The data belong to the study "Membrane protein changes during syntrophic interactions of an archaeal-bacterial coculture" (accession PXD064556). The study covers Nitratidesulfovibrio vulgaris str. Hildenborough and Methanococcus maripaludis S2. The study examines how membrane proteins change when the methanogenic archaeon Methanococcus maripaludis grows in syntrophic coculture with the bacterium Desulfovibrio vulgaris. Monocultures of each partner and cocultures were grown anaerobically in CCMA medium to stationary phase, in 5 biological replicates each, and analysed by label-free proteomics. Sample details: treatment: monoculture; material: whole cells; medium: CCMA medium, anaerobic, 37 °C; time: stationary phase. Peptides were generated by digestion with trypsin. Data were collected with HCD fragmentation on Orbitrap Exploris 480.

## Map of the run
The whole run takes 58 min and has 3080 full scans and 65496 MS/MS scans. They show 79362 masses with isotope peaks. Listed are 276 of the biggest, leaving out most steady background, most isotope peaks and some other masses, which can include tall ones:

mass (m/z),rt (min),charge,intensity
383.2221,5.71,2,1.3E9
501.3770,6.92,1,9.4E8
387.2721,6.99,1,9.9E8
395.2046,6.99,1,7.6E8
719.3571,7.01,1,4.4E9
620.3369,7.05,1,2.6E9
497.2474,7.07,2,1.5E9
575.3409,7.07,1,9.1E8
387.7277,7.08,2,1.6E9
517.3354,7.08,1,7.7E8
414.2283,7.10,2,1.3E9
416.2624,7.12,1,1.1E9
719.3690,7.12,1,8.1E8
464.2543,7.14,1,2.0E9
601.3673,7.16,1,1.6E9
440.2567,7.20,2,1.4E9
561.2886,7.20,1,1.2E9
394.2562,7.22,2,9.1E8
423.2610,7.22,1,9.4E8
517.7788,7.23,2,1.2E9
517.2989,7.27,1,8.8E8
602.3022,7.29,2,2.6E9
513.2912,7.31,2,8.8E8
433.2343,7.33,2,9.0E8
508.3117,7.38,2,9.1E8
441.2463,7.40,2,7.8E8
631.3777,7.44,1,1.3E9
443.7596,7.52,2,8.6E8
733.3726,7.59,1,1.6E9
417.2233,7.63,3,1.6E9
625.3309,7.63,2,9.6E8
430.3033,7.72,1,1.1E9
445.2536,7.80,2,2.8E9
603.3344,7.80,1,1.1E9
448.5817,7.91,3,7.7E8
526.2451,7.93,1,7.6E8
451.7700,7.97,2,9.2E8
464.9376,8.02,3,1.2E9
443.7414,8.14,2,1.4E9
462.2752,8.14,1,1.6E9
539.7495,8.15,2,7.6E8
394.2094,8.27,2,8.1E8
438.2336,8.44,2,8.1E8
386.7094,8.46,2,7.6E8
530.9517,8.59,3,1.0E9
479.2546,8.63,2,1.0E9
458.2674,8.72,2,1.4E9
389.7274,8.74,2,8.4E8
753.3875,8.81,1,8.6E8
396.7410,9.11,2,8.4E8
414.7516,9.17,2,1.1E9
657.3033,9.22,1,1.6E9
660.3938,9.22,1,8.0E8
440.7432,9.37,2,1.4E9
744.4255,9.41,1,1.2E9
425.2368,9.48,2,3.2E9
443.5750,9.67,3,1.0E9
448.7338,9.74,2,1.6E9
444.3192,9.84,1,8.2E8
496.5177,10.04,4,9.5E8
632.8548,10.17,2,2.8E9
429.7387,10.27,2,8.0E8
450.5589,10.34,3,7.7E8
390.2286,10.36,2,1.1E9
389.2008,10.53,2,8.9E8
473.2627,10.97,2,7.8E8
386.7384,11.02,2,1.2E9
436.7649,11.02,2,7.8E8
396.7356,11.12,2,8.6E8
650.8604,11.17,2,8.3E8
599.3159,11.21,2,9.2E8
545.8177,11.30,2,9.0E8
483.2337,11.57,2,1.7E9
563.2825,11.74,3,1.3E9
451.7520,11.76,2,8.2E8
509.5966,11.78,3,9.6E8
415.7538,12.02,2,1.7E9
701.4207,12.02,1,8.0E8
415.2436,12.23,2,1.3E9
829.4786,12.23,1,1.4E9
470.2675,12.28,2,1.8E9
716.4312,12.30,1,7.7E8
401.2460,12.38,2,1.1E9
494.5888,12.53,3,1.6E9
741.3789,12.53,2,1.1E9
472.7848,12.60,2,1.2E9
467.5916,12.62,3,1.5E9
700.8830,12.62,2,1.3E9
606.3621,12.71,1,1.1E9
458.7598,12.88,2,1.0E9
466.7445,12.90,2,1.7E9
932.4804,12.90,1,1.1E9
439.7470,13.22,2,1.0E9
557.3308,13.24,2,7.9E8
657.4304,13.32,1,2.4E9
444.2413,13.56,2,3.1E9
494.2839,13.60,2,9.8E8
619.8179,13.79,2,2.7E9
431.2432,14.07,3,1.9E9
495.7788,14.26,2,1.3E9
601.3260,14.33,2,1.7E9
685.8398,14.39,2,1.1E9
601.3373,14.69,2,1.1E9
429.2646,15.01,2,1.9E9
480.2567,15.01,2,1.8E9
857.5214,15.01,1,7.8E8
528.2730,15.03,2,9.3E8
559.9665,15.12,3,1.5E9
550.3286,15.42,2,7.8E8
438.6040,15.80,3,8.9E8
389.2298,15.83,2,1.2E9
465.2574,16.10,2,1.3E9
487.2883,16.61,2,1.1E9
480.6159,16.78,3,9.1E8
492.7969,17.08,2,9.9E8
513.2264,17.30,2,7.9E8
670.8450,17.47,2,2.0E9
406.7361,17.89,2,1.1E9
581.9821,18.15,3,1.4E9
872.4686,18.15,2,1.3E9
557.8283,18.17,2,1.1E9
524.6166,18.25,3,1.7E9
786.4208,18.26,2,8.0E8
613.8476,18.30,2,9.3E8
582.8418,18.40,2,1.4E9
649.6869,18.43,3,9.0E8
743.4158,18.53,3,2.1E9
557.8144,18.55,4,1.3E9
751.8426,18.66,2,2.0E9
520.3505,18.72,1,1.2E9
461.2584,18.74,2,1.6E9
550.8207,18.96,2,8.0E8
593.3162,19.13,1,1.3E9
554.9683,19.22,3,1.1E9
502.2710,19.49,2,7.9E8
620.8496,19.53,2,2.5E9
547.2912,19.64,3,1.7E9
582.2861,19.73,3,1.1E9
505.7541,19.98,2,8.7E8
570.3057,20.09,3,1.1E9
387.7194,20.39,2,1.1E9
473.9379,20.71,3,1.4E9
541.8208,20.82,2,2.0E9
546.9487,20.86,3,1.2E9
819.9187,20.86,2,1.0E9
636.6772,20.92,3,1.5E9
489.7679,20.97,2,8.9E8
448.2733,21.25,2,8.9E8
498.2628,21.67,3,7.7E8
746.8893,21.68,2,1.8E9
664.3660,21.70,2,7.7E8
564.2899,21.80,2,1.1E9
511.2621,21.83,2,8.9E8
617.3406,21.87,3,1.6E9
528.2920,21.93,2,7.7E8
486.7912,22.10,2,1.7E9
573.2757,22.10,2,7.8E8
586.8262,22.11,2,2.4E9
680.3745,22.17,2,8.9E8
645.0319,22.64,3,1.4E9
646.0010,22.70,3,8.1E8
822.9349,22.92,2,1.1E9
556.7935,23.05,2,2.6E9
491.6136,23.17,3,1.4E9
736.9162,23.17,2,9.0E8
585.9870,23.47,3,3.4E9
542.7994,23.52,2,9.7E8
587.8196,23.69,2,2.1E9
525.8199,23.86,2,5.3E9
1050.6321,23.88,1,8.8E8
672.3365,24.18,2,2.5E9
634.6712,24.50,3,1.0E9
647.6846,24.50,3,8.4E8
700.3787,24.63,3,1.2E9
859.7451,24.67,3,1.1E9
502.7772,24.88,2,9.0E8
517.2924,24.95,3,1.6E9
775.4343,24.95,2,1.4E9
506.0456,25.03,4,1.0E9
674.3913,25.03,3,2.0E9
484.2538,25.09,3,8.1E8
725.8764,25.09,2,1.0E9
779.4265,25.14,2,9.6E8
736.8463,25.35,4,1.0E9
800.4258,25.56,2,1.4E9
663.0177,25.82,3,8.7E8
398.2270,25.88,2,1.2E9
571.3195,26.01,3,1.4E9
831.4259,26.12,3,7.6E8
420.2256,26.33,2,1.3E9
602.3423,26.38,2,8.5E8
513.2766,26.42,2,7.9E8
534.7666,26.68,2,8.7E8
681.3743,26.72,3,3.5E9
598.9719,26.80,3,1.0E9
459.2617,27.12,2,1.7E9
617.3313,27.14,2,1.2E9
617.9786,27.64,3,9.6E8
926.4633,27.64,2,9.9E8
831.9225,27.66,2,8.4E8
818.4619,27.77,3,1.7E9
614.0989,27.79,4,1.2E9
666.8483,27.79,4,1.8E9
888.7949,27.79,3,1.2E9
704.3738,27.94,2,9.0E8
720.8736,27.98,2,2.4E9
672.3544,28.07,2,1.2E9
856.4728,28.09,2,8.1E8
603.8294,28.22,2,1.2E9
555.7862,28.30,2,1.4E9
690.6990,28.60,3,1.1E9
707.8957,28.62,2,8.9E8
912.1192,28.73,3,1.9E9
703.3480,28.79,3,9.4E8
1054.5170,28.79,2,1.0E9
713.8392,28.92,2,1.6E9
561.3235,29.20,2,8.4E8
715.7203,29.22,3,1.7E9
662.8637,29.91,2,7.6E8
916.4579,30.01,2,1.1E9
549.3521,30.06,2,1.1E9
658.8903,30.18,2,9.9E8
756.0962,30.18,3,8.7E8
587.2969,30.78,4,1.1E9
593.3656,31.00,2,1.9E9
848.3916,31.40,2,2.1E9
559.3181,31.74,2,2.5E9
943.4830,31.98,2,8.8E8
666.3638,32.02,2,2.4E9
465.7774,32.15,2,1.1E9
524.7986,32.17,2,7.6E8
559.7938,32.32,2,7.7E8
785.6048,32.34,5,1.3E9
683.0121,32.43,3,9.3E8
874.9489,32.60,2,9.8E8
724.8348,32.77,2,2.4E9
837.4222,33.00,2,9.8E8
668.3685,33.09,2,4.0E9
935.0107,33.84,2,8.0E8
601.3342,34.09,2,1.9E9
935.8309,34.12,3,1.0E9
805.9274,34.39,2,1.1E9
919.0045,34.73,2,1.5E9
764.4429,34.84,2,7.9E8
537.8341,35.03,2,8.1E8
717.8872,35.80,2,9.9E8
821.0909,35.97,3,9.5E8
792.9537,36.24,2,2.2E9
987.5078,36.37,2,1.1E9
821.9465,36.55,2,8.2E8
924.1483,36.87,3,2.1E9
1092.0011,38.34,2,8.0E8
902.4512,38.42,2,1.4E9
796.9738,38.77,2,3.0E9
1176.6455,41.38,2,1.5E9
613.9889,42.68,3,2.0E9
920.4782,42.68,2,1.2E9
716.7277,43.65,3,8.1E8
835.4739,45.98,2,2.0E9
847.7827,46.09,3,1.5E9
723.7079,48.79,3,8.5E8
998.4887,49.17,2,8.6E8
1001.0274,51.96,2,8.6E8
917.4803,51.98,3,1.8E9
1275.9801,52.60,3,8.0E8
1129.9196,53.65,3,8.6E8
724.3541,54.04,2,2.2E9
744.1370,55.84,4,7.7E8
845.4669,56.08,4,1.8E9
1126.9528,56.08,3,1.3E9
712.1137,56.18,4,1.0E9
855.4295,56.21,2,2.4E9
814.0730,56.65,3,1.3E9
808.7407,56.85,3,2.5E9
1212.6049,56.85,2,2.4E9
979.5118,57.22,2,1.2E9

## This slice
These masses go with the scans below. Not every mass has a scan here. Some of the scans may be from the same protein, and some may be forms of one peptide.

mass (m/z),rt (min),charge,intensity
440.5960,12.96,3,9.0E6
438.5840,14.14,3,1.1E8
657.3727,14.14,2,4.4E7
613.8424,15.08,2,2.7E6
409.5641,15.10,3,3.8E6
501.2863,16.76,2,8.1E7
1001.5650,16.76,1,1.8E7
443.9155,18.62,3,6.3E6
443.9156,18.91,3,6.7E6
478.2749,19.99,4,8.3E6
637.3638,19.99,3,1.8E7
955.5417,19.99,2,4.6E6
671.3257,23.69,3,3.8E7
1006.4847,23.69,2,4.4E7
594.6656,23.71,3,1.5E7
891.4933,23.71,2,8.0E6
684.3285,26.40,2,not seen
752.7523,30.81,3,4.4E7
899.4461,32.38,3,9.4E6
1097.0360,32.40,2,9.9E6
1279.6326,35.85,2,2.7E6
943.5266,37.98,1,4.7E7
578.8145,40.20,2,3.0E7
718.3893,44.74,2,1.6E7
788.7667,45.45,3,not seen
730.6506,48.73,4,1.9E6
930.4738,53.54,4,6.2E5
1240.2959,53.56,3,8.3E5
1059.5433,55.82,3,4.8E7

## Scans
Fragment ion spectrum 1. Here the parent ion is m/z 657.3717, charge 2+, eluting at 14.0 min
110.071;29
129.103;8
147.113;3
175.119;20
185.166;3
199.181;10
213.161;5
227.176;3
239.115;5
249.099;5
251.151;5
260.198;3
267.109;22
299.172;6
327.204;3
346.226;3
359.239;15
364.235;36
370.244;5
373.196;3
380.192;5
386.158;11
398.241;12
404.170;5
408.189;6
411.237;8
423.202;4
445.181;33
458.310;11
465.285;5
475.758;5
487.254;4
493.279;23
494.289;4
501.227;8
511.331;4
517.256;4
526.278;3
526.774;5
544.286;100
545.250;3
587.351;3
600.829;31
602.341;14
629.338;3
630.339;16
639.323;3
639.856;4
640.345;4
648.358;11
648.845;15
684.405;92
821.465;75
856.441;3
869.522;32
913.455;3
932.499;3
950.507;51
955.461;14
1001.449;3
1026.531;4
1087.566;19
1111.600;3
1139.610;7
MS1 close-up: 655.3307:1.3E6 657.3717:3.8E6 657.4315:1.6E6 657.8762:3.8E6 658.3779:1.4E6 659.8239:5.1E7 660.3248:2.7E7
Fragment annotation: y1 +R at 175.119, y4 +GLI at 458.310, y5 +E at 587.351, y6 +P at 684.405, y7 +H at 821.465, y7^2 at 411.237, y8 +E at 950.507, y8^2 at 475.758, y9 +H at 1087.566, y9^2 at 544.286, y10^2 +L at 600.829, b2 +IL at 227.176, b3 +H at 364.235, b4 +E at 493.279, b5 +H at 630.339, b7 +PE at 856.441, b8 +G at 913.455, b9 +L at 1026.531, y8-H2O at 932.499, b3-H2O at 346.226, a2 at 199.181, a4 at 465.285, a5 at 602.341, HE-CO internal at 239.115, HE-H2O internal at 249.099, LH internal at 251.151, HE internal at 267.109, LHE internal at 380.192, HEH-H2O internal at 386.158, HEH internal at 404.170, LHEH internal at 517.256, immonium H at 110.071
Candidate peptides:
* ILHEHPEGLIR [confident]
Protein: Transcriptional regulator, LysR Family Member (MMP1712, Q6LWJ7)

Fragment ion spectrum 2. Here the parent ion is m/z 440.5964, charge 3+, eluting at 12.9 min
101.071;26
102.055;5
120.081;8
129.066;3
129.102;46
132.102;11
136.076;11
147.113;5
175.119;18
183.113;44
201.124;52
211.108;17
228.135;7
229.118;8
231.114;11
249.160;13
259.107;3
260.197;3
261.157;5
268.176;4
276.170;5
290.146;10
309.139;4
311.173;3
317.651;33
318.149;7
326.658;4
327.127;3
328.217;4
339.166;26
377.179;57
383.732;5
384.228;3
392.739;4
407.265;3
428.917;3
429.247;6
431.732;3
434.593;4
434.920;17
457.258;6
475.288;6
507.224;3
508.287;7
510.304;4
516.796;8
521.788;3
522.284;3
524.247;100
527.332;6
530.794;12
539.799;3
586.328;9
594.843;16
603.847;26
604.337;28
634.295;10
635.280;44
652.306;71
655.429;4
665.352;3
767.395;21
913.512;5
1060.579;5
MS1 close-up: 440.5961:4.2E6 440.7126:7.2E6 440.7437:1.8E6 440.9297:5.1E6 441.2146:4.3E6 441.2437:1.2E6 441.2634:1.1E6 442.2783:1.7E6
Fragment annotation: y1 +K at 147.113, y2 +L at 260.197, y3 +F at 407.265, b5 at 527.332, b7^2 +SK[Acetyl] at 392.739, b8 +E at 913.512, b8^2 at 457.258, b9 +F at 1060.579, b9^2 at 530.794, y1-H2O at 129.102, b7-H2O^2 at 383.732, b7-NH3^2 at 384.228, b9-H2O^2 at 521.788, b9-NH3^2 at 522.284, p-H2O^3 at 434.593, p-NH3^3 at 434.920, immonium E at 102.055, immonium F at 120.081
Candidate peptides:
* SGRLISK[Acetyl]EFLK [fairly confident]
Protein: Uncharacterized protein (DUF58 family) (HNP90_001193, A0A7J9PGF7)

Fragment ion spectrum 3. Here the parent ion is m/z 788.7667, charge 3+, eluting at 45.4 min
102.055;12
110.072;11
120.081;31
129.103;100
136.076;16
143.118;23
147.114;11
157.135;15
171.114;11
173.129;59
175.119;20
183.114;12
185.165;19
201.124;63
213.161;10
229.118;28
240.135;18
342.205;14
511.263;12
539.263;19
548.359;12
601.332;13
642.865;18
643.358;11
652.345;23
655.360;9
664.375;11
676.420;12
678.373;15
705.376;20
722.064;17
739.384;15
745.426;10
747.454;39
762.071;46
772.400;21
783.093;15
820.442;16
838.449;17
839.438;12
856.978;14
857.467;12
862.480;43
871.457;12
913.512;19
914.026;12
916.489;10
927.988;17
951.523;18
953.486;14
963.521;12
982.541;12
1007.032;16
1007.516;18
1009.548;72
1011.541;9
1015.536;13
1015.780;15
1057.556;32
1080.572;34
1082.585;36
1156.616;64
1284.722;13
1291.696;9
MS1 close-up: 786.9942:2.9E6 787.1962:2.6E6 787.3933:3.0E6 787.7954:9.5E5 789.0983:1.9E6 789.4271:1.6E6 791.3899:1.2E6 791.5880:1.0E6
Fragment annotation: y1 +R at 175.119, y4 +LFL at 548.359, y5 +Q at 676.420, y6 +A at 747.454, y7 +D at 862.480, y8 +F at 1009.548, y9 +F at 1156.616, y10 +K at 1284.722, y10^2 at 642.865, y14^2 at 856.978, y15^2 +I at 913.512, y18^2 +SNH at 1082.585, y18^3 at 722.064, b2 +TV at 201.124, b5 +SNH at 539.263, b6 +I at 652.345, b7 +S at 739.384, b8 +V at 838.449, b9 +L at 951.523, b10 +E at 1080.572, b12^2 +KF at 678.373, b2-H2O at 183.114, b8-H2O at 820.442, a2 at 173.129, a5 at 511.263, p-NH3^3 at 783.093, VL-CO internal at 185.165, VL internal at 213.161, VLE internal at 342.205, immonium E at 102.055, immonium H at 110.072, immonium F at 120.081
Candidate peptides:
* TVSNHISVLEKFFDAQLFLR [confident]
Protein: Transcriptional regulator, LysR Family Member (MMP1712, Q6LWJ7)

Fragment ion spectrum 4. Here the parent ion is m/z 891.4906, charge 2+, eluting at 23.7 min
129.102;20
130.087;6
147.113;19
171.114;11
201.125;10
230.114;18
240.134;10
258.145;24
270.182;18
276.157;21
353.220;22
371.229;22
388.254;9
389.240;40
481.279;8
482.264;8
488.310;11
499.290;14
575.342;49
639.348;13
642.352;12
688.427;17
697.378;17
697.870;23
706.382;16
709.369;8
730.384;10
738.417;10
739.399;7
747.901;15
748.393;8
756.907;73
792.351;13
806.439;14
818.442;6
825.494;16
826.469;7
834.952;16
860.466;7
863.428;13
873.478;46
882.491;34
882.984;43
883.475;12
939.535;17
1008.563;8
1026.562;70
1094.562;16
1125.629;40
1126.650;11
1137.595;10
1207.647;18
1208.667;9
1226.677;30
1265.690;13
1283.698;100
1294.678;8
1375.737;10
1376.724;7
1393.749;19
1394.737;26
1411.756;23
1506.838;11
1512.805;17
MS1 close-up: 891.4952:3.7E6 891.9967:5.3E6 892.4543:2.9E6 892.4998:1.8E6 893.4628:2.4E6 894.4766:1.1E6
Fragment annotation: y1 +K at 147.113, y2 +E at 276.157, y3 +L at 389.240, y4 +V at 488.310, y5 +S at 575.342, y6 +I at 688.427, y8 +NH at 939.535, y9 +S at 1026.562, y10 +V at 1125.629, y11 +T at 1226.677, y12 +G at 1283.698, y12^2 at 642.352, y13 +Q at 1411.756, y13^2 at 706.382, y14 +T at 1512.805, y14^2 at 756.907, y15^2 +V at 806.439, y16^2 +G at 834.952, b2 +LG at 171.114, b3 +V at 270.182, b4 +T at 371.229, b5 +Q at 499.290, b11 at 1094.562, b12 +I at 1207.647, b13 +S at 1294.678, b14 +V at 1393.749, b14^2 at 697.378, b15 +L at 1506.838, b16^2 +E at 818.442, y1-H2O at 129.102, y1-NH3 at 130.087, y2-H2O at 258.145, y11-H2O at 1208.667, y12-H2O at 1265.690, y13-NH3 at 1394.737, y13-NH3^2 at 697.870, y14-H2O^2 at 747.901, y14-NH3^2 at 748.393, b4-H2O at 353.220, b5-H2O at 481.279, b5-NH3 at 482.264, b7-H2O at 639.348, b8-H2O at 738.417, b8-NH3 at 739.399, b14-H2O at 1375.737, b14-NH3 at 1376.724, p-H2O^2 at 882.491, p-NH3^2 at 882.984, VT internal at 201.125, TQ internal at 230.114
Candidate peptides:
* LGVTQGTVSNHISVLEK [confident]
Protein: Transcriptional regulator, LysR Family Member (MMP1712, Q6LWJ7)

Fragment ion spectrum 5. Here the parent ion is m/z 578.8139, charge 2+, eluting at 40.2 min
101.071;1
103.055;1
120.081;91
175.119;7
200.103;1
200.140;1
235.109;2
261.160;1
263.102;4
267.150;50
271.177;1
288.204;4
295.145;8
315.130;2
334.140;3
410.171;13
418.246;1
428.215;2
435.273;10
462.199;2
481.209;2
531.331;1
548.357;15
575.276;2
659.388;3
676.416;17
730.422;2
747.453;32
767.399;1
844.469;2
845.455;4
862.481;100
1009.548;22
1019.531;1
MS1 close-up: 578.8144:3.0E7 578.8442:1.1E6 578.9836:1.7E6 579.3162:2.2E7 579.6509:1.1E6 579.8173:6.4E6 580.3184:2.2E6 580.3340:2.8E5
Compared with scan 3, this peptide measures about 1207.67 Da lighter. Recurring here: scan 3's y1, y4, y5, y6, y7 and y8.
Fragment annotation: y1 +R at 175.119, y2 +L at 288.204, y3 +F at 435.273, y4 +L at 548.357, y5 +Q at 676.416, y6 +A at 747.453, y7 +D at 862.481, y8 +F at 1009.548, b2 +FF at 295.145, b3 +D at 410.171, b4 +A at 481.209, y2-NH3 at 271.177, y3-NH3 at 418.246, y4-NH3 at 531.331, y5-NH3 at 659.388, y6-NH3 at 730.422, y7-H2O at 844.469, y7-NH3 at 845.455, a2 at 267.150, AQ internal at 200.103, FD-CO internal at 235.109, LF internal at 261.160, FD internal at 263.102, DAQ internal at 315.130, FDA internal at 334.140, DAQL internal at 428.215, FDAQ internal at 462.199, immonium Q at 101.071, immonium F at 120.081
Candidate peptides:
* FFDAQLFLR [confident]
Protein: Transcriptional regulator, LysR Family Member (MMP1712, Q6LWJ7)

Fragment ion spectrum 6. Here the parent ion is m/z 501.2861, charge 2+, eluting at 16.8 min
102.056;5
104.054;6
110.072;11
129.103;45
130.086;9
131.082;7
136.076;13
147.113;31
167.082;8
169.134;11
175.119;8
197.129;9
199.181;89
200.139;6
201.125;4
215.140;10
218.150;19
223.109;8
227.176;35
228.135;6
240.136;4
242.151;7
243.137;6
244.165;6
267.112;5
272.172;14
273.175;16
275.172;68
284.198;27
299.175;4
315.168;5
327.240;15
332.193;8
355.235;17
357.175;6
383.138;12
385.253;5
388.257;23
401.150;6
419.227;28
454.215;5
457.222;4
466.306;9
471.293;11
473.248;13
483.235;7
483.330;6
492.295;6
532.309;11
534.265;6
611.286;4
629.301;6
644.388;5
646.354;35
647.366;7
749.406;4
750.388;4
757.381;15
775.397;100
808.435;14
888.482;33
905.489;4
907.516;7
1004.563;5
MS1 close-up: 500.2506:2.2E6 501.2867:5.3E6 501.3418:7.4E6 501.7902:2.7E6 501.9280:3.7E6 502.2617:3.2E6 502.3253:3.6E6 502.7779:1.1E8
Fragment annotation: y1 +K at 147.113, y2 +A at 218.150, y3 +N at 332.193, y4 +S at 419.227, y5 +I at 532.309, y6 +N at 646.354, y7 +E at 775.397, y8 +L at 888.482, b2 +LL at 227.176, y1-H2O at 129.103, y1-NH3 at 130.086, y2-H2O at 200.139, y2-NH3 at 201.125, y3-NH3 at 315.168, y7-H2O at 757.381, a2 at 199.181, NI internal at 228.135, LEN internal at 357.175, immonium E at 102.056
Candidate peptides:
* LLENISNAK [confident]
Protein: Transcriptional regulator, LysR Family Member (MMP1712, Q6LWJ7)

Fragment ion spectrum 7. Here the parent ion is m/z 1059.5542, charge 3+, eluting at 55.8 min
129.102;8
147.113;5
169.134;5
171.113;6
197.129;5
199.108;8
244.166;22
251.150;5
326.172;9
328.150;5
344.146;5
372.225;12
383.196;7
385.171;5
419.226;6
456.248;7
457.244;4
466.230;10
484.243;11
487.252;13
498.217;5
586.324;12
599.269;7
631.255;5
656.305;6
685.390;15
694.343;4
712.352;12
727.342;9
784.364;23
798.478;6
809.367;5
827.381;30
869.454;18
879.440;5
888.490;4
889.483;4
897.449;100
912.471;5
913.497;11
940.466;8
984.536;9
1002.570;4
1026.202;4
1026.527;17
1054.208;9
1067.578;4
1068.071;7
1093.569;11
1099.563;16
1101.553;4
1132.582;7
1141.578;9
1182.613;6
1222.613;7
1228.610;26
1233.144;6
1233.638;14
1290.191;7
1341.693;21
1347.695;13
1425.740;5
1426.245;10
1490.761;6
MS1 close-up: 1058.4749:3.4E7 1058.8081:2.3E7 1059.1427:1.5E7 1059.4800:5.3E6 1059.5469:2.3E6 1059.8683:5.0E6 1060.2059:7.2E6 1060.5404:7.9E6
Fragment annotation: y1 +K at 147.113, y4 +SNA at 419.226, y8 at 888.490, b2 +TP at 199.108, b3 +E at 328.150, b4 +G at 385.171, b5 +V at 484.243, b6 +D at 599.269, b7 +L at 712.352, y1-H2O at 129.102, y9-NH3 at 984.536, b5-H2O at 466.230, b7-H2O at 694.343, a2 at 171.113, a5 at 456.248
Candidate peptides:
* TPEGVDLTTEGNILYENAEKLLENISNAK selected as M+1 [doubtful]
* TPEGVDLTTEGN[Deamidated]ILYENAEKLLENISNAK [doubtful]
* TPEGVDLTTEGNILYEN[Deamidated]AEKLLENISNAK [doubtful]
Deamidation and a 13C precursor both add about 1 Da.
Protein: Transcriptional regulator, LysR Family Member (MMP1712, Q6LWJ7)

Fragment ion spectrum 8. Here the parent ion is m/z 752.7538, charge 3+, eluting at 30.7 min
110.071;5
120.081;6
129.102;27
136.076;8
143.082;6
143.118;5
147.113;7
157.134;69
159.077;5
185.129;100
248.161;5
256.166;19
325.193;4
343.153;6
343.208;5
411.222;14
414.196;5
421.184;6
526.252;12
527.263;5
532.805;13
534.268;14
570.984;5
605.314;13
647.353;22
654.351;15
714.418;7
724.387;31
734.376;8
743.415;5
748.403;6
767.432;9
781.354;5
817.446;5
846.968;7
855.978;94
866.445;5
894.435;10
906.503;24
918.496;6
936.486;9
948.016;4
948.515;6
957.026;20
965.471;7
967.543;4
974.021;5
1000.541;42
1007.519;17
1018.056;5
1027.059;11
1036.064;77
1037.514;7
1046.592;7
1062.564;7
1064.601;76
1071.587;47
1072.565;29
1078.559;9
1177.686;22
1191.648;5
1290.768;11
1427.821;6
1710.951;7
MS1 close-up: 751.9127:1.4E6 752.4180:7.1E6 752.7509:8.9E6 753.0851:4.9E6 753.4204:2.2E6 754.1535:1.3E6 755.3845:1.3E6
Fragment annotation: y1 +K at 147.113, y2 +T at 248.161, y3 +Y at 411.222, y4 +D at 526.252, y5 +K at 654.351, y6 +I at 767.432, y8 +SI at 967.543, y9 +P at 1064.601, y9^2 at 532.805, y10 +L at 1177.686, y11 +L at 1290.768, y12 +H at 1427.821, y12^2 at 714.418, y15 +PGE at 1710.951, y15^2 at 855.978, y16^2 +T at 906.503, y17^2 +T at 957.026, y18^2 +S at 1000.541, y19^2 +A at 1036.064, y20^2 +A at 1071.587, b2 +IA at 185.129, b3 +A at 256.166, b10 at 965.471, b11 +L at 1078.559, b12 +L at 1191.648, y1-H2O at 129.102, y9-H2O at 1046.592, y15-H2O^2 at 846.968, y17-H2O^2 at 948.016, y17-NH3^2 at 948.515, y19-H2O^2 at 1027.059, y20-H2O^2 at 1062.564, a2 at 157.134, AA internal at 143.082, AS internal at 159.077, PGEH internal at 421.184, PGEHL internal at 534.268, PGEHLL internal at 647.353, immonium H at 110.071, immonium Y at 136.076
Candidate peptides:
* IAASTTPGEHLLPSIIKDYTK selected as M+1 [confident]
Protein: Transcriptional regulator, LysR Family Member (MMP1712, Q6LWJ7)

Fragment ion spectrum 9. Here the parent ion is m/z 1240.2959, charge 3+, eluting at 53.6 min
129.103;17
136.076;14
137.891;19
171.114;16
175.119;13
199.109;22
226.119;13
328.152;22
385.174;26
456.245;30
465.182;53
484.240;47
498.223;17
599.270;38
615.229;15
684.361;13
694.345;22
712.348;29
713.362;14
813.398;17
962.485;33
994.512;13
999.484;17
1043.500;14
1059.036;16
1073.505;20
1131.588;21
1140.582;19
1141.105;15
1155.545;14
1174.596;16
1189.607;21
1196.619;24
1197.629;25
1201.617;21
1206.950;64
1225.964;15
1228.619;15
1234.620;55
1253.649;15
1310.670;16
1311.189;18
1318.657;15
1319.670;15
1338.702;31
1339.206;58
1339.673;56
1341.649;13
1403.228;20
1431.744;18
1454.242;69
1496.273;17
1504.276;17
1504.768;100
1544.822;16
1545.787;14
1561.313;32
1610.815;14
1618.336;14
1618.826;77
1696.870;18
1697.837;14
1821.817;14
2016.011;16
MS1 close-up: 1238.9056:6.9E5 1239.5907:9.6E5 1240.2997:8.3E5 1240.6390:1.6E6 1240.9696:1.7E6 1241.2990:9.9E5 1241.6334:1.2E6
Fragment annotation: y1 +R at 175.119, y8 at 962.485, y10 +NI at 1189.607, y11 +E at 1318.657, y12 +L at 1431.744, y13 +L at 1544.822, y20^2 at 1196.619, y23^2 +GNI at 1338.702, y24^2 +E at 1403.228, y26^2 +TT at 1504.276, y28^2 +DL at 1618.336, b2 +TP at 199.109, b3 +E at 328.152, b4 +G at 385.174, b5 +V at 484.240, b6 +D at 599.270, b7 +L at 712.348, b8 +T at 813.398, b10 +TE at 1043.500, b7-H2O at 694.345, a2 at 171.114, a5 at 456.245, a7 at 684.361, p-NH3^3 at 1234.620, PEGVD internal at 498.223, immonium Y at 136.076, y11 13C at 1319.670, y23^2 13C at 1339.206
Candidate peptides:
* TPEGVDLTTEGNILYENAEKLLENISNAKQQMR [confident]
Protein: Transcriptional regulator, LysR Family Member (MMP1712, Q6LWJ7)

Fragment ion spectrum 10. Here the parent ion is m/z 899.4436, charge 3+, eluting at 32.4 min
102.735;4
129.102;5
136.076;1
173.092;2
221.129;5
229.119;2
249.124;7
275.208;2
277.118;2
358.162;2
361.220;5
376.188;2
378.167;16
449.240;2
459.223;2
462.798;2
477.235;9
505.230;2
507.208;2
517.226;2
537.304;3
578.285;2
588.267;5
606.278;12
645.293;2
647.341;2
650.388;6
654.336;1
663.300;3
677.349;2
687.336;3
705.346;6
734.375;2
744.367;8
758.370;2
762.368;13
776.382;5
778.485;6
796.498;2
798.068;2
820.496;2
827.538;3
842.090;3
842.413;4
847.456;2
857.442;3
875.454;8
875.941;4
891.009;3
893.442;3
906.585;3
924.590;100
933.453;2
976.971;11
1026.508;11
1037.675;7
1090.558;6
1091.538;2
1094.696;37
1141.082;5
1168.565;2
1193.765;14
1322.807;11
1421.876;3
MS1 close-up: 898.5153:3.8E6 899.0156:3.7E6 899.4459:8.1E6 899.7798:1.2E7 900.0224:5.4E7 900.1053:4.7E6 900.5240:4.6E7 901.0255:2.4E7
Fragment annotation: y3 +SVR at 361.220, y11^2 at 654.336, y15^2 at 875.941, y16^2 +D at 933.453, y17^2 +S at 976.971, y18^2 +V at 1026.508, y19^2 +K at 1090.558, y20^2 +T at 1141.082, b2 +TA at 173.092, b5 +DQT at 517.226, b21^2 at 1168.565, y4-NH3 at 459.223, p-H2O^3 at 893.442
Candidate peptides:
* TADQTKVSDNSLEATFERNLDSVR [fairly confident]
Protein: A-type ATP synthase subunit E (atpE, Q6LYF0)
Looks chimeric with: TFEVEVGIPPASALIKK (2+), giving b2 at 249.124, y2 at 275.208, b3 at 378.167, b4 at 477.235, b5 at 606.278, b6 at 705.346, b7 at 762.368, y8 at 827.538, b8 at 875.454, y9 at 924.590, y10 at 1037.675, y11 at 1094.696, y12 at 1193.765, y13 at 1322.807, y14 at 1421.876

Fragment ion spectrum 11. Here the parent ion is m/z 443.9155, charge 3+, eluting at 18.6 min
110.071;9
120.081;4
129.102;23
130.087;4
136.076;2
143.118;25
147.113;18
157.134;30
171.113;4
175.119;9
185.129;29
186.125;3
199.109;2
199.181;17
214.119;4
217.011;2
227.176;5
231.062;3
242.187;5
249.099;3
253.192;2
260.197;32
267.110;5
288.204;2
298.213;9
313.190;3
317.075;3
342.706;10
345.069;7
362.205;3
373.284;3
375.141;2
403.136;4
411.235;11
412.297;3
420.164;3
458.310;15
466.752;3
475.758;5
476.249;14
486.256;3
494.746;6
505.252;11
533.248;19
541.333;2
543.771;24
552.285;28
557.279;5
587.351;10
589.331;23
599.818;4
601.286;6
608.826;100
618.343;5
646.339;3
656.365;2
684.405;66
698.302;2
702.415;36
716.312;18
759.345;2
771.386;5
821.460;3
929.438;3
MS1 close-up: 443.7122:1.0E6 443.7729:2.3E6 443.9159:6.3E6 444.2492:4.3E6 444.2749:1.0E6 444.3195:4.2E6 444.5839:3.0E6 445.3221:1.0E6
Against scan 1, this peptide measures about 16.00 Da heavier. Recurring here: scan 1's b2, y1, y4, y5, y6, y7, y7^2 and y8^2. Moved by the same mass, divided by the ion's charge: scan 1's b5 to 646.339, y9^2 to 552.285, y10^2 to 608.826.
Fragment annotation: y1 +R at 175.119, y2 +I at 288.204, y4 +GL at 458.310, y5 +E at 587.351, y6 +P at 684.405, y6^2 at 342.706, y7 +H at 821.460, y7^2 at 411.235, y8^2 +E at 475.758, y9^2 +H[Oxidation] at 552.285, y10^2 +L at 608.826, b2 +IL at 227.176, b5 +H[Oxidation]EH at 646.339, y8-H2O^2 at 466.752, y9-NH3^2 at 543.771, y10-H2O^2 at 599.818, a2 at 199.181, GL-CO internal at 143.118, GL internal at 171.113, EH-H2O internal at 249.099, EH internal at 267.110, H[Oxidation]EH internal at 420.164, LH[Oxidation]EH internal at 533.248, immonium H at 110.071
Candidate peptides:
* ILH[Oxidation]EHPEGLIR [fairly confident]
Protein: Transcriptional regulator, LysR Family Member (MMP1712, Q6LWJ7)

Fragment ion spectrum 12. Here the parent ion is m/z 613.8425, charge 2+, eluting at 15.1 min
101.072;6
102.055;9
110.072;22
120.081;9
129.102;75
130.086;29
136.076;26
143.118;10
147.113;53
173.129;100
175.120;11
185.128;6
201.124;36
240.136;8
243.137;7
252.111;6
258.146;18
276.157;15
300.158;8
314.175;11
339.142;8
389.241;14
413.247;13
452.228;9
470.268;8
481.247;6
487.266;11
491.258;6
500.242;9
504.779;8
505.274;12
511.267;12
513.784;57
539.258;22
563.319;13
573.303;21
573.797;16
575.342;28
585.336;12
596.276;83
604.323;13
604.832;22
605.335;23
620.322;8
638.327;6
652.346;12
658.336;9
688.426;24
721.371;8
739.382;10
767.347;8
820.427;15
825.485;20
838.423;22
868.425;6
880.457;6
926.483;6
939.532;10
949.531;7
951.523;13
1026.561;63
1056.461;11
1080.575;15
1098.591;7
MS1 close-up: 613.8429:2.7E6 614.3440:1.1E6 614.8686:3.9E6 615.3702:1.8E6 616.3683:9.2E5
Relative to scan 4, the neutral mass is about 555.30 Da lighter. Recurring here: scan 4's y1, y2, y3, y5, y6, y8 and y9. Shifted by that mass: that scan's b11 to 539.258 (b5 here), b12 to 652.346 (b6 here), b13 to 739.382 (b7 here), b15 to 951.523 (b9 here).
Fragment annotation: y1 +K at 147.113, y2 +E at 276.157, y3 +L at 389.241, y5 +SV at 575.342, y6 +I at 688.426, y7 +H at 825.485, y7^2 at 413.247, y8 +N at 939.532, y8^2 at 470.268, y9 +S at 1026.561, y9^2 at 513.784, y10^2 +V at 563.319, b2 +TV at 201.124, b5 +SNH at 539.258, b6 +I at 652.346, b7 +S at 739.382, b9 +VL at 951.523, b10 +E at 1080.575, y1-H2O at 129.102, y1-NH3 at 130.086, y2-H2O at 258.146, y9-H2O^2 at 504.779, y9-NH3^2 at 505.274, b7-H2O at 721.371, b8-H2O at 820.427, a2 at 173.129, a5 at 511.267, p-H2O^2 at 604.832, p-NH3^2 at 605.335, LE internal at 243.137, NH internal at 252.111, SNH internal at 339.142, SNHI internal at 452.228, immonium E at 102.055, immonium H at 110.072
Candidate peptides:
* TVSNHISVLEK [confident]
Protein: Transcriptional regulator, LysR Family Member (MMP1712, Q6LWJ7)

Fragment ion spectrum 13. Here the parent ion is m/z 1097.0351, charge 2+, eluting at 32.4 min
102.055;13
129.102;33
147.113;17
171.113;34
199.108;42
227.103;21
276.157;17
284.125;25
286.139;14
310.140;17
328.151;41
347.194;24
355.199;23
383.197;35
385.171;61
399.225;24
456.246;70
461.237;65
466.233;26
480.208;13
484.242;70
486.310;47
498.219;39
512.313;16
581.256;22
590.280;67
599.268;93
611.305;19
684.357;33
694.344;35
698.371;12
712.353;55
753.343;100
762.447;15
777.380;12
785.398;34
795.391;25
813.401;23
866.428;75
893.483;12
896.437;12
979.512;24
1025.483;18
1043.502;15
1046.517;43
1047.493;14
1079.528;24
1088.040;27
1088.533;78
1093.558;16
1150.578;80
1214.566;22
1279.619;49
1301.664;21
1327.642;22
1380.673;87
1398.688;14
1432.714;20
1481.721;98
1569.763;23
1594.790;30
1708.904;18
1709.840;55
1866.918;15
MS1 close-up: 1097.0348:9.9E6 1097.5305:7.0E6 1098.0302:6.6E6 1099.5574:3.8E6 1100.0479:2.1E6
Compared with scan 9, the neutral mass is about 1525.81 Da lighter. Recurring here: scan 9's b2, b3, b4, b5, b6, b7, b8 and b10.
Fragment annotation: y1 +K at 147.113, y2 +E at 276.157, y3 +A at 347.194, y4 +N at 461.237, y5 +E at 590.280, y6 +Y at 753.343, y7 +L at 866.428, y8 +I at 979.512, y9 +N at 1093.558, y10 +G at 1150.578, y11 +E at 1279.619, y12 +T at 1380.673, y13 +T at 1481.721, y14 +L at 1594.790, y15 +D at 1709.840, y19^2 at 1046.517, b2 +TP at 199.108, b3 +E at 328.151, b4 +G at 385.171, b5 +V at 484.242, b6 +D at 599.268, b7 +L at 712.353, b8 +T at 813.401, b10 +TE at 1043.502, b12 +GN at 1214.566, b13 +I at 1327.642, y1-H2O at 129.102, b3-H2O at 310.140, b5-H2O at 466.233, b6-H2O at 581.256, b7-H2O at 694.344, b8-H2O at 795.391, b9-H2O at 896.437, b10-H2O at 1025.483, a2 at 171.113, a5 at 456.246, a7 at 684.357, p-H2O^2 at 1088.040, PE internal at 227.103, PEG internal at 284.125, EGV internal at 286.139, PEGV internal at 383.197, PEGVD internal at 498.219, PEGVDL internal at 611.305, immonium E at 102.055
Candidate peptides:
* TPEGVDLTTEGNILYENAEK [confident]
Protein: Transcriptional regulator, LysR Family Member (MMP1712, Q6LWJ7)

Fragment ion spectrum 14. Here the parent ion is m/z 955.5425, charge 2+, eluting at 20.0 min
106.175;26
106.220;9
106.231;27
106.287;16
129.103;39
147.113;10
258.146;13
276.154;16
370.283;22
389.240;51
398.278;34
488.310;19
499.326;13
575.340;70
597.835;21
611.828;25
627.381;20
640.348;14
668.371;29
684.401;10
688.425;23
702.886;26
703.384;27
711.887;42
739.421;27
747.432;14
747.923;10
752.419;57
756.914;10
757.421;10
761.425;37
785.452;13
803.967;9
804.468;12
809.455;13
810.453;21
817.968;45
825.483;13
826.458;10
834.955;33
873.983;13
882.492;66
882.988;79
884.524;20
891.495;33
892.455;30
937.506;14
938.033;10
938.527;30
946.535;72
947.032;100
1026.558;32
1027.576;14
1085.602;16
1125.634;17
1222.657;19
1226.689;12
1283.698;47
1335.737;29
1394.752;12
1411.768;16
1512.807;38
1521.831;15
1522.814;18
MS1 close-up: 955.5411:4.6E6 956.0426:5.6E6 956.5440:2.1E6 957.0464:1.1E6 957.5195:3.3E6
Against scan 4, the neutral mass is about 128.10 Da heavier. The peaks in common include scan 4's y9, y10, y11, y12, y13, y14, y14^2 and y16^2. Moved by the same mass: that scan's b3 to 398.278 (b4 here), b4 to 499.326 (b5 here), b5 to 627.381 (b6 here), b11 to 1222.657 (b12 here), b12 to 1335.737 (b13 here).
Fragment annotation: y1 +K at 147.113, y2 +E at 276.154, y3 +L at 389.240, y4 +V at 488.310, y5 +S at 575.340, y6 +I at 688.425, y7 +H at 825.483, y9 +SN at 1026.558, y10 +V at 1125.634, y11 +T at 1226.689, y12 +G at 1283.698, y13 +Q at 1411.768, y14 +T at 1512.807, y14^2 at 756.914, y16^2 +GV at 834.955, y17^2 +L at 891.495, b4 at 398.278, b5 +T at 499.326, b6 +Q at 627.381, b7 +G at 684.401, b8 +T at 785.452, b9 +V at 884.524, b11 +SN at 1085.602, b12 +H at 1222.657, b12^2 at 611.828, b13 +I at 1335.737, b13^2 at 668.371, b14^2 +S at 711.887, b15 +V at 1521.831, b15^2 at 761.425, b16^2 +L at 817.968, b17^2 +E at 882.492, y1-H2O at 129.103, y2-H2O at 258.146, y13-NH3 at 1394.752, y17-NH3^2 at 882.988, b14-H2O^2 at 702.886, b14-NH3^2 at 703.384, b15-H2O^2 at 752.419, b16-NH3^2 at 809.455, b17-NH3^2 at 873.983, a4 at 370.283, p-H2O^2 at 946.535, p-NH3^2 at 947.032, y14^2 13C at 757.421
Candidate peptides:
* KLGVTQGTVSNHISVLEK [confident]
Protein: Transcriptional regulator, LysR Family Member (MMP1712, Q6LWJ7)

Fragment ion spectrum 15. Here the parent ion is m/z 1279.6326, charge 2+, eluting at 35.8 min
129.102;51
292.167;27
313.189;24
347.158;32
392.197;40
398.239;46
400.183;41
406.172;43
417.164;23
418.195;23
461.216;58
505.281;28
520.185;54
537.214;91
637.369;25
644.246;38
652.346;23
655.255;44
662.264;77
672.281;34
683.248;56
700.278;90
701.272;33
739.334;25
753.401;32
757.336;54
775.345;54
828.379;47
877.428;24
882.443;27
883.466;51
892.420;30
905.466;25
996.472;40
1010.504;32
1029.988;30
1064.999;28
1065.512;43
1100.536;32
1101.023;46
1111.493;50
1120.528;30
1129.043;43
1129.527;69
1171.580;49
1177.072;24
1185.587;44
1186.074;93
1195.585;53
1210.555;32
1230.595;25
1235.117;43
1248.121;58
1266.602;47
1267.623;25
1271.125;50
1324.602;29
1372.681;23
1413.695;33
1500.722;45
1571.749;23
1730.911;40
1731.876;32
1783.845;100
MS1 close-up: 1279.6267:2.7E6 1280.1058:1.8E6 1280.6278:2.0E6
Fragment annotation: nothing assigned
Candidate peptides: unknown
Several fragments fit a peptide of similar m/z: SSATAEDLPDASFAGQQETFLNMK (2+), giving b4 at 347.158, y3 at 392.197, b5 at 418.195, y4 at 505.281, y5 at 652.346, b7 at 662.264, y6 at 753.401, b8 at 775.345, y7 at 882.443, y8 at 1010.504, y10 at 1195.585, y13 at 1500.722, y14 at 1571.749

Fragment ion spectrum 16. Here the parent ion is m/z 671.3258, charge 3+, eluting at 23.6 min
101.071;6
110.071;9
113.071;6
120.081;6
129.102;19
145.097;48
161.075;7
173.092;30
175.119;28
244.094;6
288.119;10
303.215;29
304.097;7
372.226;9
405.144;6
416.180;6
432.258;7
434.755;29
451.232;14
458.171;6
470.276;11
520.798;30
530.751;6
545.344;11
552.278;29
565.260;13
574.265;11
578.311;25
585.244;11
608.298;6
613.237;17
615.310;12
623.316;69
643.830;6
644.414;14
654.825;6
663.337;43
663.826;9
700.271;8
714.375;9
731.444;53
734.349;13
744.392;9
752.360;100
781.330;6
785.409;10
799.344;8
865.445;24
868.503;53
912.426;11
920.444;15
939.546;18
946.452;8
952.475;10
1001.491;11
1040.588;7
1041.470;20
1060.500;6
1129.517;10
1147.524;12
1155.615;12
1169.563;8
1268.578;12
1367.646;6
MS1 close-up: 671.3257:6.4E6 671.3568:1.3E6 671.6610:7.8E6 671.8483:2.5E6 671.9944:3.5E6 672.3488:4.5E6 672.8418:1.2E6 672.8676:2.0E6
Fragment annotation: y1 +R at 175.119, y3 +FE at 451.232, y4 +T at 552.278, y5 +A at 623.316, y6 +E at 752.360, y7 +L at 865.445, y8 +S at 952.475, y11 +SDN at 1268.578, y12 +V at 1367.646, y16^2 at 920.444, b2 +TA at 173.092, b3 +D at 288.119, b4 +Q at 416.180, b7 +TKV at 744.392, b9 +SD at 946.452, b10 +N at 1060.500, b10^2 at 530.751, b11 +S at 1147.524, b11^2 at 574.265, y6-H2O at 734.349, b11-H2O at 1129.517, b11-H2O^2 at 565.260, a2 at 145.097, DQ internal at 244.094, immonium Q at 101.071, immonium F at 120.081
Candidate peptides:
* TADQTKVSDNSLEATFER [confident]
Protein: A-type ATP synthase subunit E (atpE, Q6LYF0)
Looks chimeric with: IDISEAVGADPQK (2+), giving y3 at 372.226, y6 at 615.310, y7 at 714.375, b8 at 785.409, y10 at 1001.491

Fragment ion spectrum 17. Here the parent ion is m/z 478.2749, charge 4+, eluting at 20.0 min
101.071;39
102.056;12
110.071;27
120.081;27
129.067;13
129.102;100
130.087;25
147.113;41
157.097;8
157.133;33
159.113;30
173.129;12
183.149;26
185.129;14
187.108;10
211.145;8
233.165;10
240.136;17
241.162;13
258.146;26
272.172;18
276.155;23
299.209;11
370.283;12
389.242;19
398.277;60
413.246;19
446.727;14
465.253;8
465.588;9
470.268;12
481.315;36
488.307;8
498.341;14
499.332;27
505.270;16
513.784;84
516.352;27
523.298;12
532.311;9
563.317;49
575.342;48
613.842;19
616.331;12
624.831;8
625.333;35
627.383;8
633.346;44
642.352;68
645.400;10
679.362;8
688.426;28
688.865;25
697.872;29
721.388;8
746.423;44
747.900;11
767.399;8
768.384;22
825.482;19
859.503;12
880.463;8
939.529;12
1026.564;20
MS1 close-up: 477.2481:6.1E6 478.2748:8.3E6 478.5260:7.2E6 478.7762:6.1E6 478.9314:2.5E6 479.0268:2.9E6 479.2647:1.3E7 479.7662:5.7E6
The same neutral mass as scan 14, in a different charge state and at about the same time. The peaks in common include that scan's y1, y2, y3, y4, y5, y6, y7 and y9.
Fragment annotation: y1 +K at 147.113, y2 +E at 276.155, y3 +L at 389.242, y4 +V at 488.307, y5 +S at 575.342, y6 +I at 688.426, y7 +H at 825.482, y7^2 at 413.246, y8 +N at 939.529, y8^2 at 470.268, y9 +S at 1026.564, y9^2 at 513.784, y10^2 +V at 563.317, y11^2 +T at 613.842, y12^2 +G at 642.352, b3 +KLG at 299.209, b4 +V at 398.277, b5 +T at 499.332, b6 +Q at 627.383, y1-H2O at 129.102, y1-NH3 at 130.087, y2-H2O at 258.146, y9-NH3^2 at 505.270, y12-H2O^2 at 633.346, y13-NH3^2 at 697.872, y14-H2O^2 at 747.900, b5-H2O at 481.315, b5-H2O^2 at 241.162, a4 at 370.283, GV internal at 157.097, VS-CO internal at 159.113, VS internal at 187.108, immonium Q at 101.071, immonium E at 102.056, immonium H at 110.071
Candidate peptides:
* KLGVTQGTVSNHISVLEK [confident]
Protein: Transcriptional regulator, LysR Family Member (MMP1712, Q6LWJ7)

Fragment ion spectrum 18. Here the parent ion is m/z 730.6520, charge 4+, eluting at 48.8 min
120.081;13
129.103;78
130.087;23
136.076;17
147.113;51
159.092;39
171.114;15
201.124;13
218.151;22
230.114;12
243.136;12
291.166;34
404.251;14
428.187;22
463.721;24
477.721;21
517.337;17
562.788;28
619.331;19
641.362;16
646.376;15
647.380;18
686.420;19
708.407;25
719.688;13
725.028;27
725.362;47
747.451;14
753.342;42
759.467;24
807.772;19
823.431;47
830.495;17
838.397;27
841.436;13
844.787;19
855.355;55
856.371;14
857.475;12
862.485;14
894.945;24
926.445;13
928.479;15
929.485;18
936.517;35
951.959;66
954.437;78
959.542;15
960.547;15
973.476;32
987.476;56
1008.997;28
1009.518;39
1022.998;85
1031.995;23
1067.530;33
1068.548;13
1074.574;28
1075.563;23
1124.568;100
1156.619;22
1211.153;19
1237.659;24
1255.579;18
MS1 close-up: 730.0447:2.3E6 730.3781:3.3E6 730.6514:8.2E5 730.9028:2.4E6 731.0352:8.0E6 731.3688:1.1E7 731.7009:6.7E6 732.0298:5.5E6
Compared with scan 3, the neutral mass is about 555.30 Da heavier. Recurring here: scan 3's y6, y7 and y9.
Fragment annotation: y6 at 747.451, y7 +D at 862.485, y9 +FF at 1156.619, y21^2 at 1211.153, y21^3 at 807.772, b2 +LG at 171.114, immonium F at 120.081
Candidate peptides:
* LGVTQGTVSNHISVLEKFFDAQLFLR [tentative]
Protein: Transcriptional regulator, LysR Family Member (MMP1712, Q6LWJ7), if the peptide is right
Looks chimeric with: KNGELVEASWDEALELISGK (3+), giving y1 at 147.113, y3 at 291.166, y4 at 404.251, y5 at 517.337, b6 at 641.362, y6 at 646.376, y7 at 759.467, b9 at 928.479, y9 at 959.542, y10 at 1074.574

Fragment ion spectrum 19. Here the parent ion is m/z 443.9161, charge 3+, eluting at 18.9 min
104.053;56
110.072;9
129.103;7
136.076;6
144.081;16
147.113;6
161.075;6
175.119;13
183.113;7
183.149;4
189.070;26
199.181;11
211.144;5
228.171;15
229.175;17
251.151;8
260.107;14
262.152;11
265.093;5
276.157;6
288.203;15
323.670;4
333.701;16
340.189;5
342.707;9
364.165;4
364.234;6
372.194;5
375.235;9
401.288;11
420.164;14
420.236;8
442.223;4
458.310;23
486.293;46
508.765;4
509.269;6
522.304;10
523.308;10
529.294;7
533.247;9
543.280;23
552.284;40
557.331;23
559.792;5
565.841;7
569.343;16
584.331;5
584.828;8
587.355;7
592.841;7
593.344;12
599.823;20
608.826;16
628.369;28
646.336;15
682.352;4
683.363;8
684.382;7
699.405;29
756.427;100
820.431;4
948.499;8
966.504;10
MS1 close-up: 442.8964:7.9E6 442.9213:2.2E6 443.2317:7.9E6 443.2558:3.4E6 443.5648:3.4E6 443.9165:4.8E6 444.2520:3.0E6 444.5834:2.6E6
The same precursor as scan 11 and at about the same time. A modification may sit on another residue here, which would move the fragments between the two sites. Shared peaks include that scan's b5, y1, y2, y4, y5, y6^2, y9^2 and y10^2.
Fragment annotation: y1 +R at 175.119, y2 +I at 288.203, y3 +L at 401.288, y4 +G at 458.310, y5 +E at 587.355, y6^2 +P at 342.707, y8 +EH[Oxidation] at 966.504, y9^2 +H at 552.284, y10^2 +L at 608.826, b3 +ILH at 364.234, b5 +EH[Oxidation] at 646.336, b5^2 at 323.670, b6^2 +P at 372.194, y5-H2O at 569.343, y6-H2O^2 at 333.701, y7-NH3 at 820.431, y8-H2O at 948.499, y9-H2O^2 at 543.280, y10-H2O^2 at 599.823, a2 at 199.181, HEH[Oxidation] internal at 420.164, LHEH[Oxidation] internal at 533.247, immonium H at 110.072
Candidate peptides:
* ILHEH[Oxidation]PEGLIR [leaning]
Protein: Transcriptional regulator, LysR Family Member (MMP1712, Q6LWJ7), if the peptide is right

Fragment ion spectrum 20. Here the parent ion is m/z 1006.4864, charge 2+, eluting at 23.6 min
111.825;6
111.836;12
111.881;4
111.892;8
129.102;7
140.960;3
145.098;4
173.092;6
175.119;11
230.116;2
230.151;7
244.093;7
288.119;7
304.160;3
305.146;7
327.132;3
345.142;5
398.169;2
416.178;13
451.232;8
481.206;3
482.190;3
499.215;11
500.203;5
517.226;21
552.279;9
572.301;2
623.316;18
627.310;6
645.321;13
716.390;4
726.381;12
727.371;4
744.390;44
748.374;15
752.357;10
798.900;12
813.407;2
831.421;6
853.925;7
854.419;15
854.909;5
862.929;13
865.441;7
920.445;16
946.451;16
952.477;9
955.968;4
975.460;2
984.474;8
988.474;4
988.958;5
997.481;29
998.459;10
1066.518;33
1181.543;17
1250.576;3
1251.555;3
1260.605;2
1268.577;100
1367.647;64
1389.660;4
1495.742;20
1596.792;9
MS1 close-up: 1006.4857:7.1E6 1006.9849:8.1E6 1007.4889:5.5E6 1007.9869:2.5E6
The same neutral mass as scan 16, at another charge and at about the same time. Shared peaks include scan 16's y4, y5, y6, y7, y8, y11, y12 and y16^2.
Fragment annotation: y1 +R at 175.119, y2 +E at 304.160, y3 +F at 451.232, y4 +T at 552.279, y5 +A at 623.316, y6 +E at 752.357, y7 +L at 865.441, y8 +S at 952.477, y9 +N at 1066.518, y10 +D at 1181.543, y11 +S at 1268.577, y12 +V at 1367.647, y13 +K at 1495.742, y13^2 at 748.374, y14 +T at 1596.792, y14^2 at 798.900, y15^2 +Q at 862.929, y16^2 +D at 920.445, y17^2 +A at 955.968, b2 +TA at 173.092, b3 +D at 288.119, b4 +Q at 416.178, b5 +T at 517.226, b6 +K at 645.321, b7 +V at 744.390, b8 +S at 831.421, b9 +D at 946.451, b12 +NSL at 1260.605, b13 +E at 1389.660, b16^2 +ATF at 854.909, y11-H2O at 1250.576, y11-NH3 at 1251.555, y15-H2O^2 at 853.925, y15-NH3^2 at 854.419, b4-H2O at 398.169, b5-H2O at 499.215, b5-NH3 at 500.203, b6-H2O at 627.310, b7-H2O at 726.381, b8-H2O at 813.407, a2 at 145.098, a7 at 716.390, p-H2O^2 at 997.481, QT internal at 230.116, TK internal at 230.151, DQ internal at 244.093, DQT-H2O internal at 327.132, DQT internal at 345.142
Candidate peptides:
* TADQTKVSDNSLEATFER [confident]
Protein: A-type ATP synthase subunit E (atpE, Q6LYF0)

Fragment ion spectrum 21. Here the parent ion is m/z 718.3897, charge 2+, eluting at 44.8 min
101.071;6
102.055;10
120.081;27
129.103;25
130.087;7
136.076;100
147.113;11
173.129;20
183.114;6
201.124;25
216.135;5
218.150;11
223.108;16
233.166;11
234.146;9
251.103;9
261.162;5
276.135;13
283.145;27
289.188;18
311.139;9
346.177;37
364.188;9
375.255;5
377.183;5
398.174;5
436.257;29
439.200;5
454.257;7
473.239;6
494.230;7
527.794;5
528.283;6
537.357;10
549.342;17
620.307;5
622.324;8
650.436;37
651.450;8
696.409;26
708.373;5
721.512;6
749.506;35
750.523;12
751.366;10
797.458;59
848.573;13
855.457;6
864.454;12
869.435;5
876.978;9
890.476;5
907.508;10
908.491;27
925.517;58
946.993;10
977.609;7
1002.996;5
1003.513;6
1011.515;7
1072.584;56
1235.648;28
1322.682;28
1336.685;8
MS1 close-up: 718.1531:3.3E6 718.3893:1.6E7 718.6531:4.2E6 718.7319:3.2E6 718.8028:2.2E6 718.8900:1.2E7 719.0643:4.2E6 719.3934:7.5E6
Fragment annotation: y1 +K at 147.113, y2 +A at 218.150, y3 +A at 289.188, y4 +F at 436.257, y5 +L at 549.342, y6 +F at 696.409, y7 +T at 797.458, y8 +Q at 925.517, y9 +F at 1072.584, y10 +Y at 1235.648, y11 +S at 1322.682, b2 +IS at 201.124, b3 +Y at 364.188, y1-H2O at 129.103, y1-NH3 at 130.087, y8-H2O at 907.508, y8-NH3 at 908.491, y8-H2O^2 at 454.257, y9-H2O^2 at 527.794, y9-NH3^2 at 528.283, b2-H2O at 183.114, b3-H2O at 346.177, a2 at 173.129, SY-CO internal at 223.108, FL-CO internal at 233.166, SY internal at 251.103, FL internal at 261.162, FQ internal at 276.135, YF-CO internal at 283.145, YF internal at 311.139, FQT internal at 377.183, SYF internal at 398.174, YFQ internal at 439.200, immonium Q at 101.071, immonium F at 120.081, immonium Y at 136.076
Candidate peptides:
* ISYFQTFLFAAK [confident]
Protein: Transcriptional regulator, LysR Family Member (MMP1712, Q6LWJ7)
Looks chimeric with: AVRPLIVVENGASKVTEEILEKMESK (4+), giving y2 at 234.146, y4 at 494.230, y5 at 622.324, b6 at 650.436, b7 at 749.506, y6 at 751.366, b8 at 848.573, y7 at 864.454

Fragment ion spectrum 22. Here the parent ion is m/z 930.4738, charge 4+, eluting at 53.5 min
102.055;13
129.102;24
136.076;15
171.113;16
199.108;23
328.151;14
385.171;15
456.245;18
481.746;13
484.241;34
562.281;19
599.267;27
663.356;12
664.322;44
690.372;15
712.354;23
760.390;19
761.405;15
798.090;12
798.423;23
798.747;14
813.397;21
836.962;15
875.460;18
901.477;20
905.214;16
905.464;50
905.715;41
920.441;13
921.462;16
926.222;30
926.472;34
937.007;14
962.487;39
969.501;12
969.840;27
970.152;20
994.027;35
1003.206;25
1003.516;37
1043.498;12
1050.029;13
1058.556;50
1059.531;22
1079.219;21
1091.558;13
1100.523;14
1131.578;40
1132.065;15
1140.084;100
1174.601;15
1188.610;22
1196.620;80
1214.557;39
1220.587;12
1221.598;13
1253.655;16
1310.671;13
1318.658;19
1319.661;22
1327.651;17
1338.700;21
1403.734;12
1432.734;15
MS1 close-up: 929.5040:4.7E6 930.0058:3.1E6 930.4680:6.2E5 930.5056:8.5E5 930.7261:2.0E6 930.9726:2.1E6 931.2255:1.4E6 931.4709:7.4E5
The same neutral mass as scan 9, at another charge and at about the same time. Recurring here: that scan's b6, b7, b8, b10, y8, y11, y20^2 and y23^2.
Fragment annotation: y4 at 562.281, y5 +K at 690.372, y6 +A at 761.405, y7 +N at 875.460, y8 +S at 962.487, y8^2 at 481.746, y11 +ENI at 1318.658, y14^2 +KLL at 836.962, y15^2 +E at 901.477, y16^2 +A at 937.007, y17^2 +N at 994.027, y18^2 +E at 1058.556, y19^2 +Y at 1140.084, y19^3 at 760.390, y20^2 +L at 1196.620, y20^3 at 798.090, y23^2 +GNI at 1338.700, y25^3 +TE at 969.501, y28^3 +DLT at 1079.219, y32^4 at 905.214, b2 +TP at 199.108, b3 +E at 328.151, b4 +G at 385.171, b5 +V at 484.241, b6 +D at 599.267, b7 +L at 712.354, b8 +T at 813.397, b10 +TE at 1043.498, b11 +G at 1100.523, b12 +N at 1214.557, b13 +I at 1327.651, y18-NH3^2 at 1050.029, y19-NH3^2 at 1131.578, a2 at 171.113, a5 at 456.245, p-NH3^4 at 926.222, immonium E at 102.055, immonium Y at 136.076, y20^3 13C at 798.423, y32^4 13C at 905.464, y32^4 13C2 at 905.715, p-NH3^4 13C at 926.472, y25^3 13C at 969.840, y11 13C at 1319.661
Candidate peptides:
* TPEGVDLTTEGNILYENAEKLLENISNAKQQMR [fairly confident]
Protein: Transcriptional regulator, LysR Family Member (MMP1712, Q6LWJ7)

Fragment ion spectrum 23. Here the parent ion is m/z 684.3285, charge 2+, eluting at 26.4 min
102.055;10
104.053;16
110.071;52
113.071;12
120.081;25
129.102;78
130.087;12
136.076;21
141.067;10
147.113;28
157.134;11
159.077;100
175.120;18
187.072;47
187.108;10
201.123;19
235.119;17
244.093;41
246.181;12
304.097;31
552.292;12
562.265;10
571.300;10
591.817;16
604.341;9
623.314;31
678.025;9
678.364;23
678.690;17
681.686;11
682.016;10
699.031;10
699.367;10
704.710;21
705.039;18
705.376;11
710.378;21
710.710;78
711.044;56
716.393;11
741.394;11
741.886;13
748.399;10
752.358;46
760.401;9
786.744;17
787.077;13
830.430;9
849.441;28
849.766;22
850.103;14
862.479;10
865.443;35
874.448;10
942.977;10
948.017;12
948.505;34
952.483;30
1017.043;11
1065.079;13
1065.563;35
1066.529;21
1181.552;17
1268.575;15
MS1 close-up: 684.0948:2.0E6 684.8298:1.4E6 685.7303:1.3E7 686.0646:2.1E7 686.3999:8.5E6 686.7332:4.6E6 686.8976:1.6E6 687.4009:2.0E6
Compared with scan 16, this peptide measures about 644.31 Da lighter. The peaks in common include that scan's y1, y5, y6, y7, y8 and y11.
Fragment annotation: y1 +R at 175.120, y5 at 623.314, y6 +E at 752.358, y7 +L at 865.443, y8 +S at 952.483, y9 +N at 1066.529, y10 +D at 1181.552, y11 +S at 1268.575, b2 +VS at 187.108, immonium E at 102.055, immonium F at 120.081
Candidate peptides:
* VSDNSLEATFER [confident]
Protein: A-type ATP synthase subunit E (atpE, Q6LYF0)

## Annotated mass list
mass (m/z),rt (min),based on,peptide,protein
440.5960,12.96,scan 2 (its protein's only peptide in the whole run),SGRLISK[Acetyl]EFLK,Uncharacterized protein (DUF58 family) (A0A7J9PGF7) (rests on one peptide)
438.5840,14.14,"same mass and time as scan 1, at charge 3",ILHEHPEGLIR,"Transcriptional regulator, LysR Family Member (Q6LWJ7)"
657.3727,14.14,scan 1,ILHEHPEGLIR,"Transcriptional regulator, LysR Family Member (Q6LWJ7)"
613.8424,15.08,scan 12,TVSNHISVLEK,"Transcriptional regulator, LysR Family Member (Q6LWJ7)"
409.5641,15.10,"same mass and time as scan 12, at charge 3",TVSNHISVLEK,"Transcriptional regulator, LysR Family Member (Q6LWJ7)"
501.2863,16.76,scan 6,LLENISNAK,"Transcriptional regulator, LysR Family Member (Q6LWJ7)"
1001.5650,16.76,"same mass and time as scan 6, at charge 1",LLENISNAK,"Transcriptional regulator, LysR Family Member (Q6LWJ7)"
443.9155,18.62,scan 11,ILH[Oxidation]EHPEGLIR,"Transcriptional regulator, LysR Family Member (Q6LWJ7)"
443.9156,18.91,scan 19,ILHEH[Oxidation]PEGLIR (uncertain),"Transcriptional regulator, LysR Family Member (Q6LWJ7), if the peptide is right"
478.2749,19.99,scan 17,KLGVTQGTVSNHISVLEK,"Transcriptional regulator, LysR Family Member (Q6LWJ7)"
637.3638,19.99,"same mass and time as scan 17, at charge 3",KLGVTQGTVSNHISVLEK,"Transcriptional regulator, LysR Family Member (Q6LWJ7)"
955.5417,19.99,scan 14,KLGVTQGTVSNHISVLEK,"Transcriptional regulator, LysR Family Member (Q6LWJ7)"
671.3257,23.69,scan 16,TADQTKVSDNSLEATFER,atpE
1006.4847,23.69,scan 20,TADQTKVSDNSLEATFER,atpE
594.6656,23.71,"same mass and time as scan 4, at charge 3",LGVTQGTVSNHISVLEK,"Transcriptional regulator, LysR Family Member (Q6LWJ7)"
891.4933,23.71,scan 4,LGVTQGTVSNHISVLEK,"Transcriptional regulator, LysR Family Member (Q6LWJ7)"
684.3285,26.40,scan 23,VSDNSLEATFER,atpE
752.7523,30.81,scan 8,IAASTTPGEHLLPSIIKDYTK selected as M+1,"Transcriptional regulator, LysR Family Member (Q6LWJ7)"
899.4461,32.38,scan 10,TADQTKVSDNSLEATFERNLDSVR,atpE
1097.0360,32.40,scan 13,TPEGVDLTTEGNILYENAEK,"Transcriptional regulator, LysR Family Member (Q6LWJ7)"
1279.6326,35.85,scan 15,no label,-
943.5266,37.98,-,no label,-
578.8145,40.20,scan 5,FFDAQLFLR,"Transcriptional regulator, LysR Family Member (Q6LWJ7)"
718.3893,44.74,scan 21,ISYFQTFLFAAK,"Transcriptional regulator, LysR Family Member (Q6LWJ7)"
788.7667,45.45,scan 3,TVSNHISVLEKFFDAQLFLR,"Transcriptional regulator, LysR Family Member (Q6LWJ7)"
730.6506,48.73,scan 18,LGVTQGTVSNHISVLEKFFDAQLFLR (uncertain),"Transcriptional regulator, LysR Family Member (Q6LWJ7), if the peptide is right"
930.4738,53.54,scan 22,TPEGVDLTTEGNILYENAEKLLENISNAKQQMR,"Transcriptional regulator, LysR Family Member (Q6LWJ7)"
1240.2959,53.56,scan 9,TPEGVDLTTEGNILYENAEKLLENISNAKQQMR,"Transcriptional regulator, LysR Family Member (Q6LWJ7)"
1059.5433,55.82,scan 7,TPEGVDLTTEGNILYENAEKLLENISNAK selected as M+1 (uncertain),"Transcriptional regulator, LysR Family Member (Q6LWJ7)"

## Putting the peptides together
- Scans 1, 3, 4, 5, 6, 7, 8, 9, 11, 12, 13, 14, 17, 21 and 22: 12 peptides of Transcriptional regulator, LysR Family Member (MMP1712, Q6LWJ7). These scans cover residues 5-16 and 26-117 of its 296 residues. Scans 18 and 19 may belong here too.
- Scans 10, 16, 20 and 23: 3 peptides of A-type ATP synthase subunit E (atpE, Q6LYF0). These scans cover residues 172-195 of its 203 residues.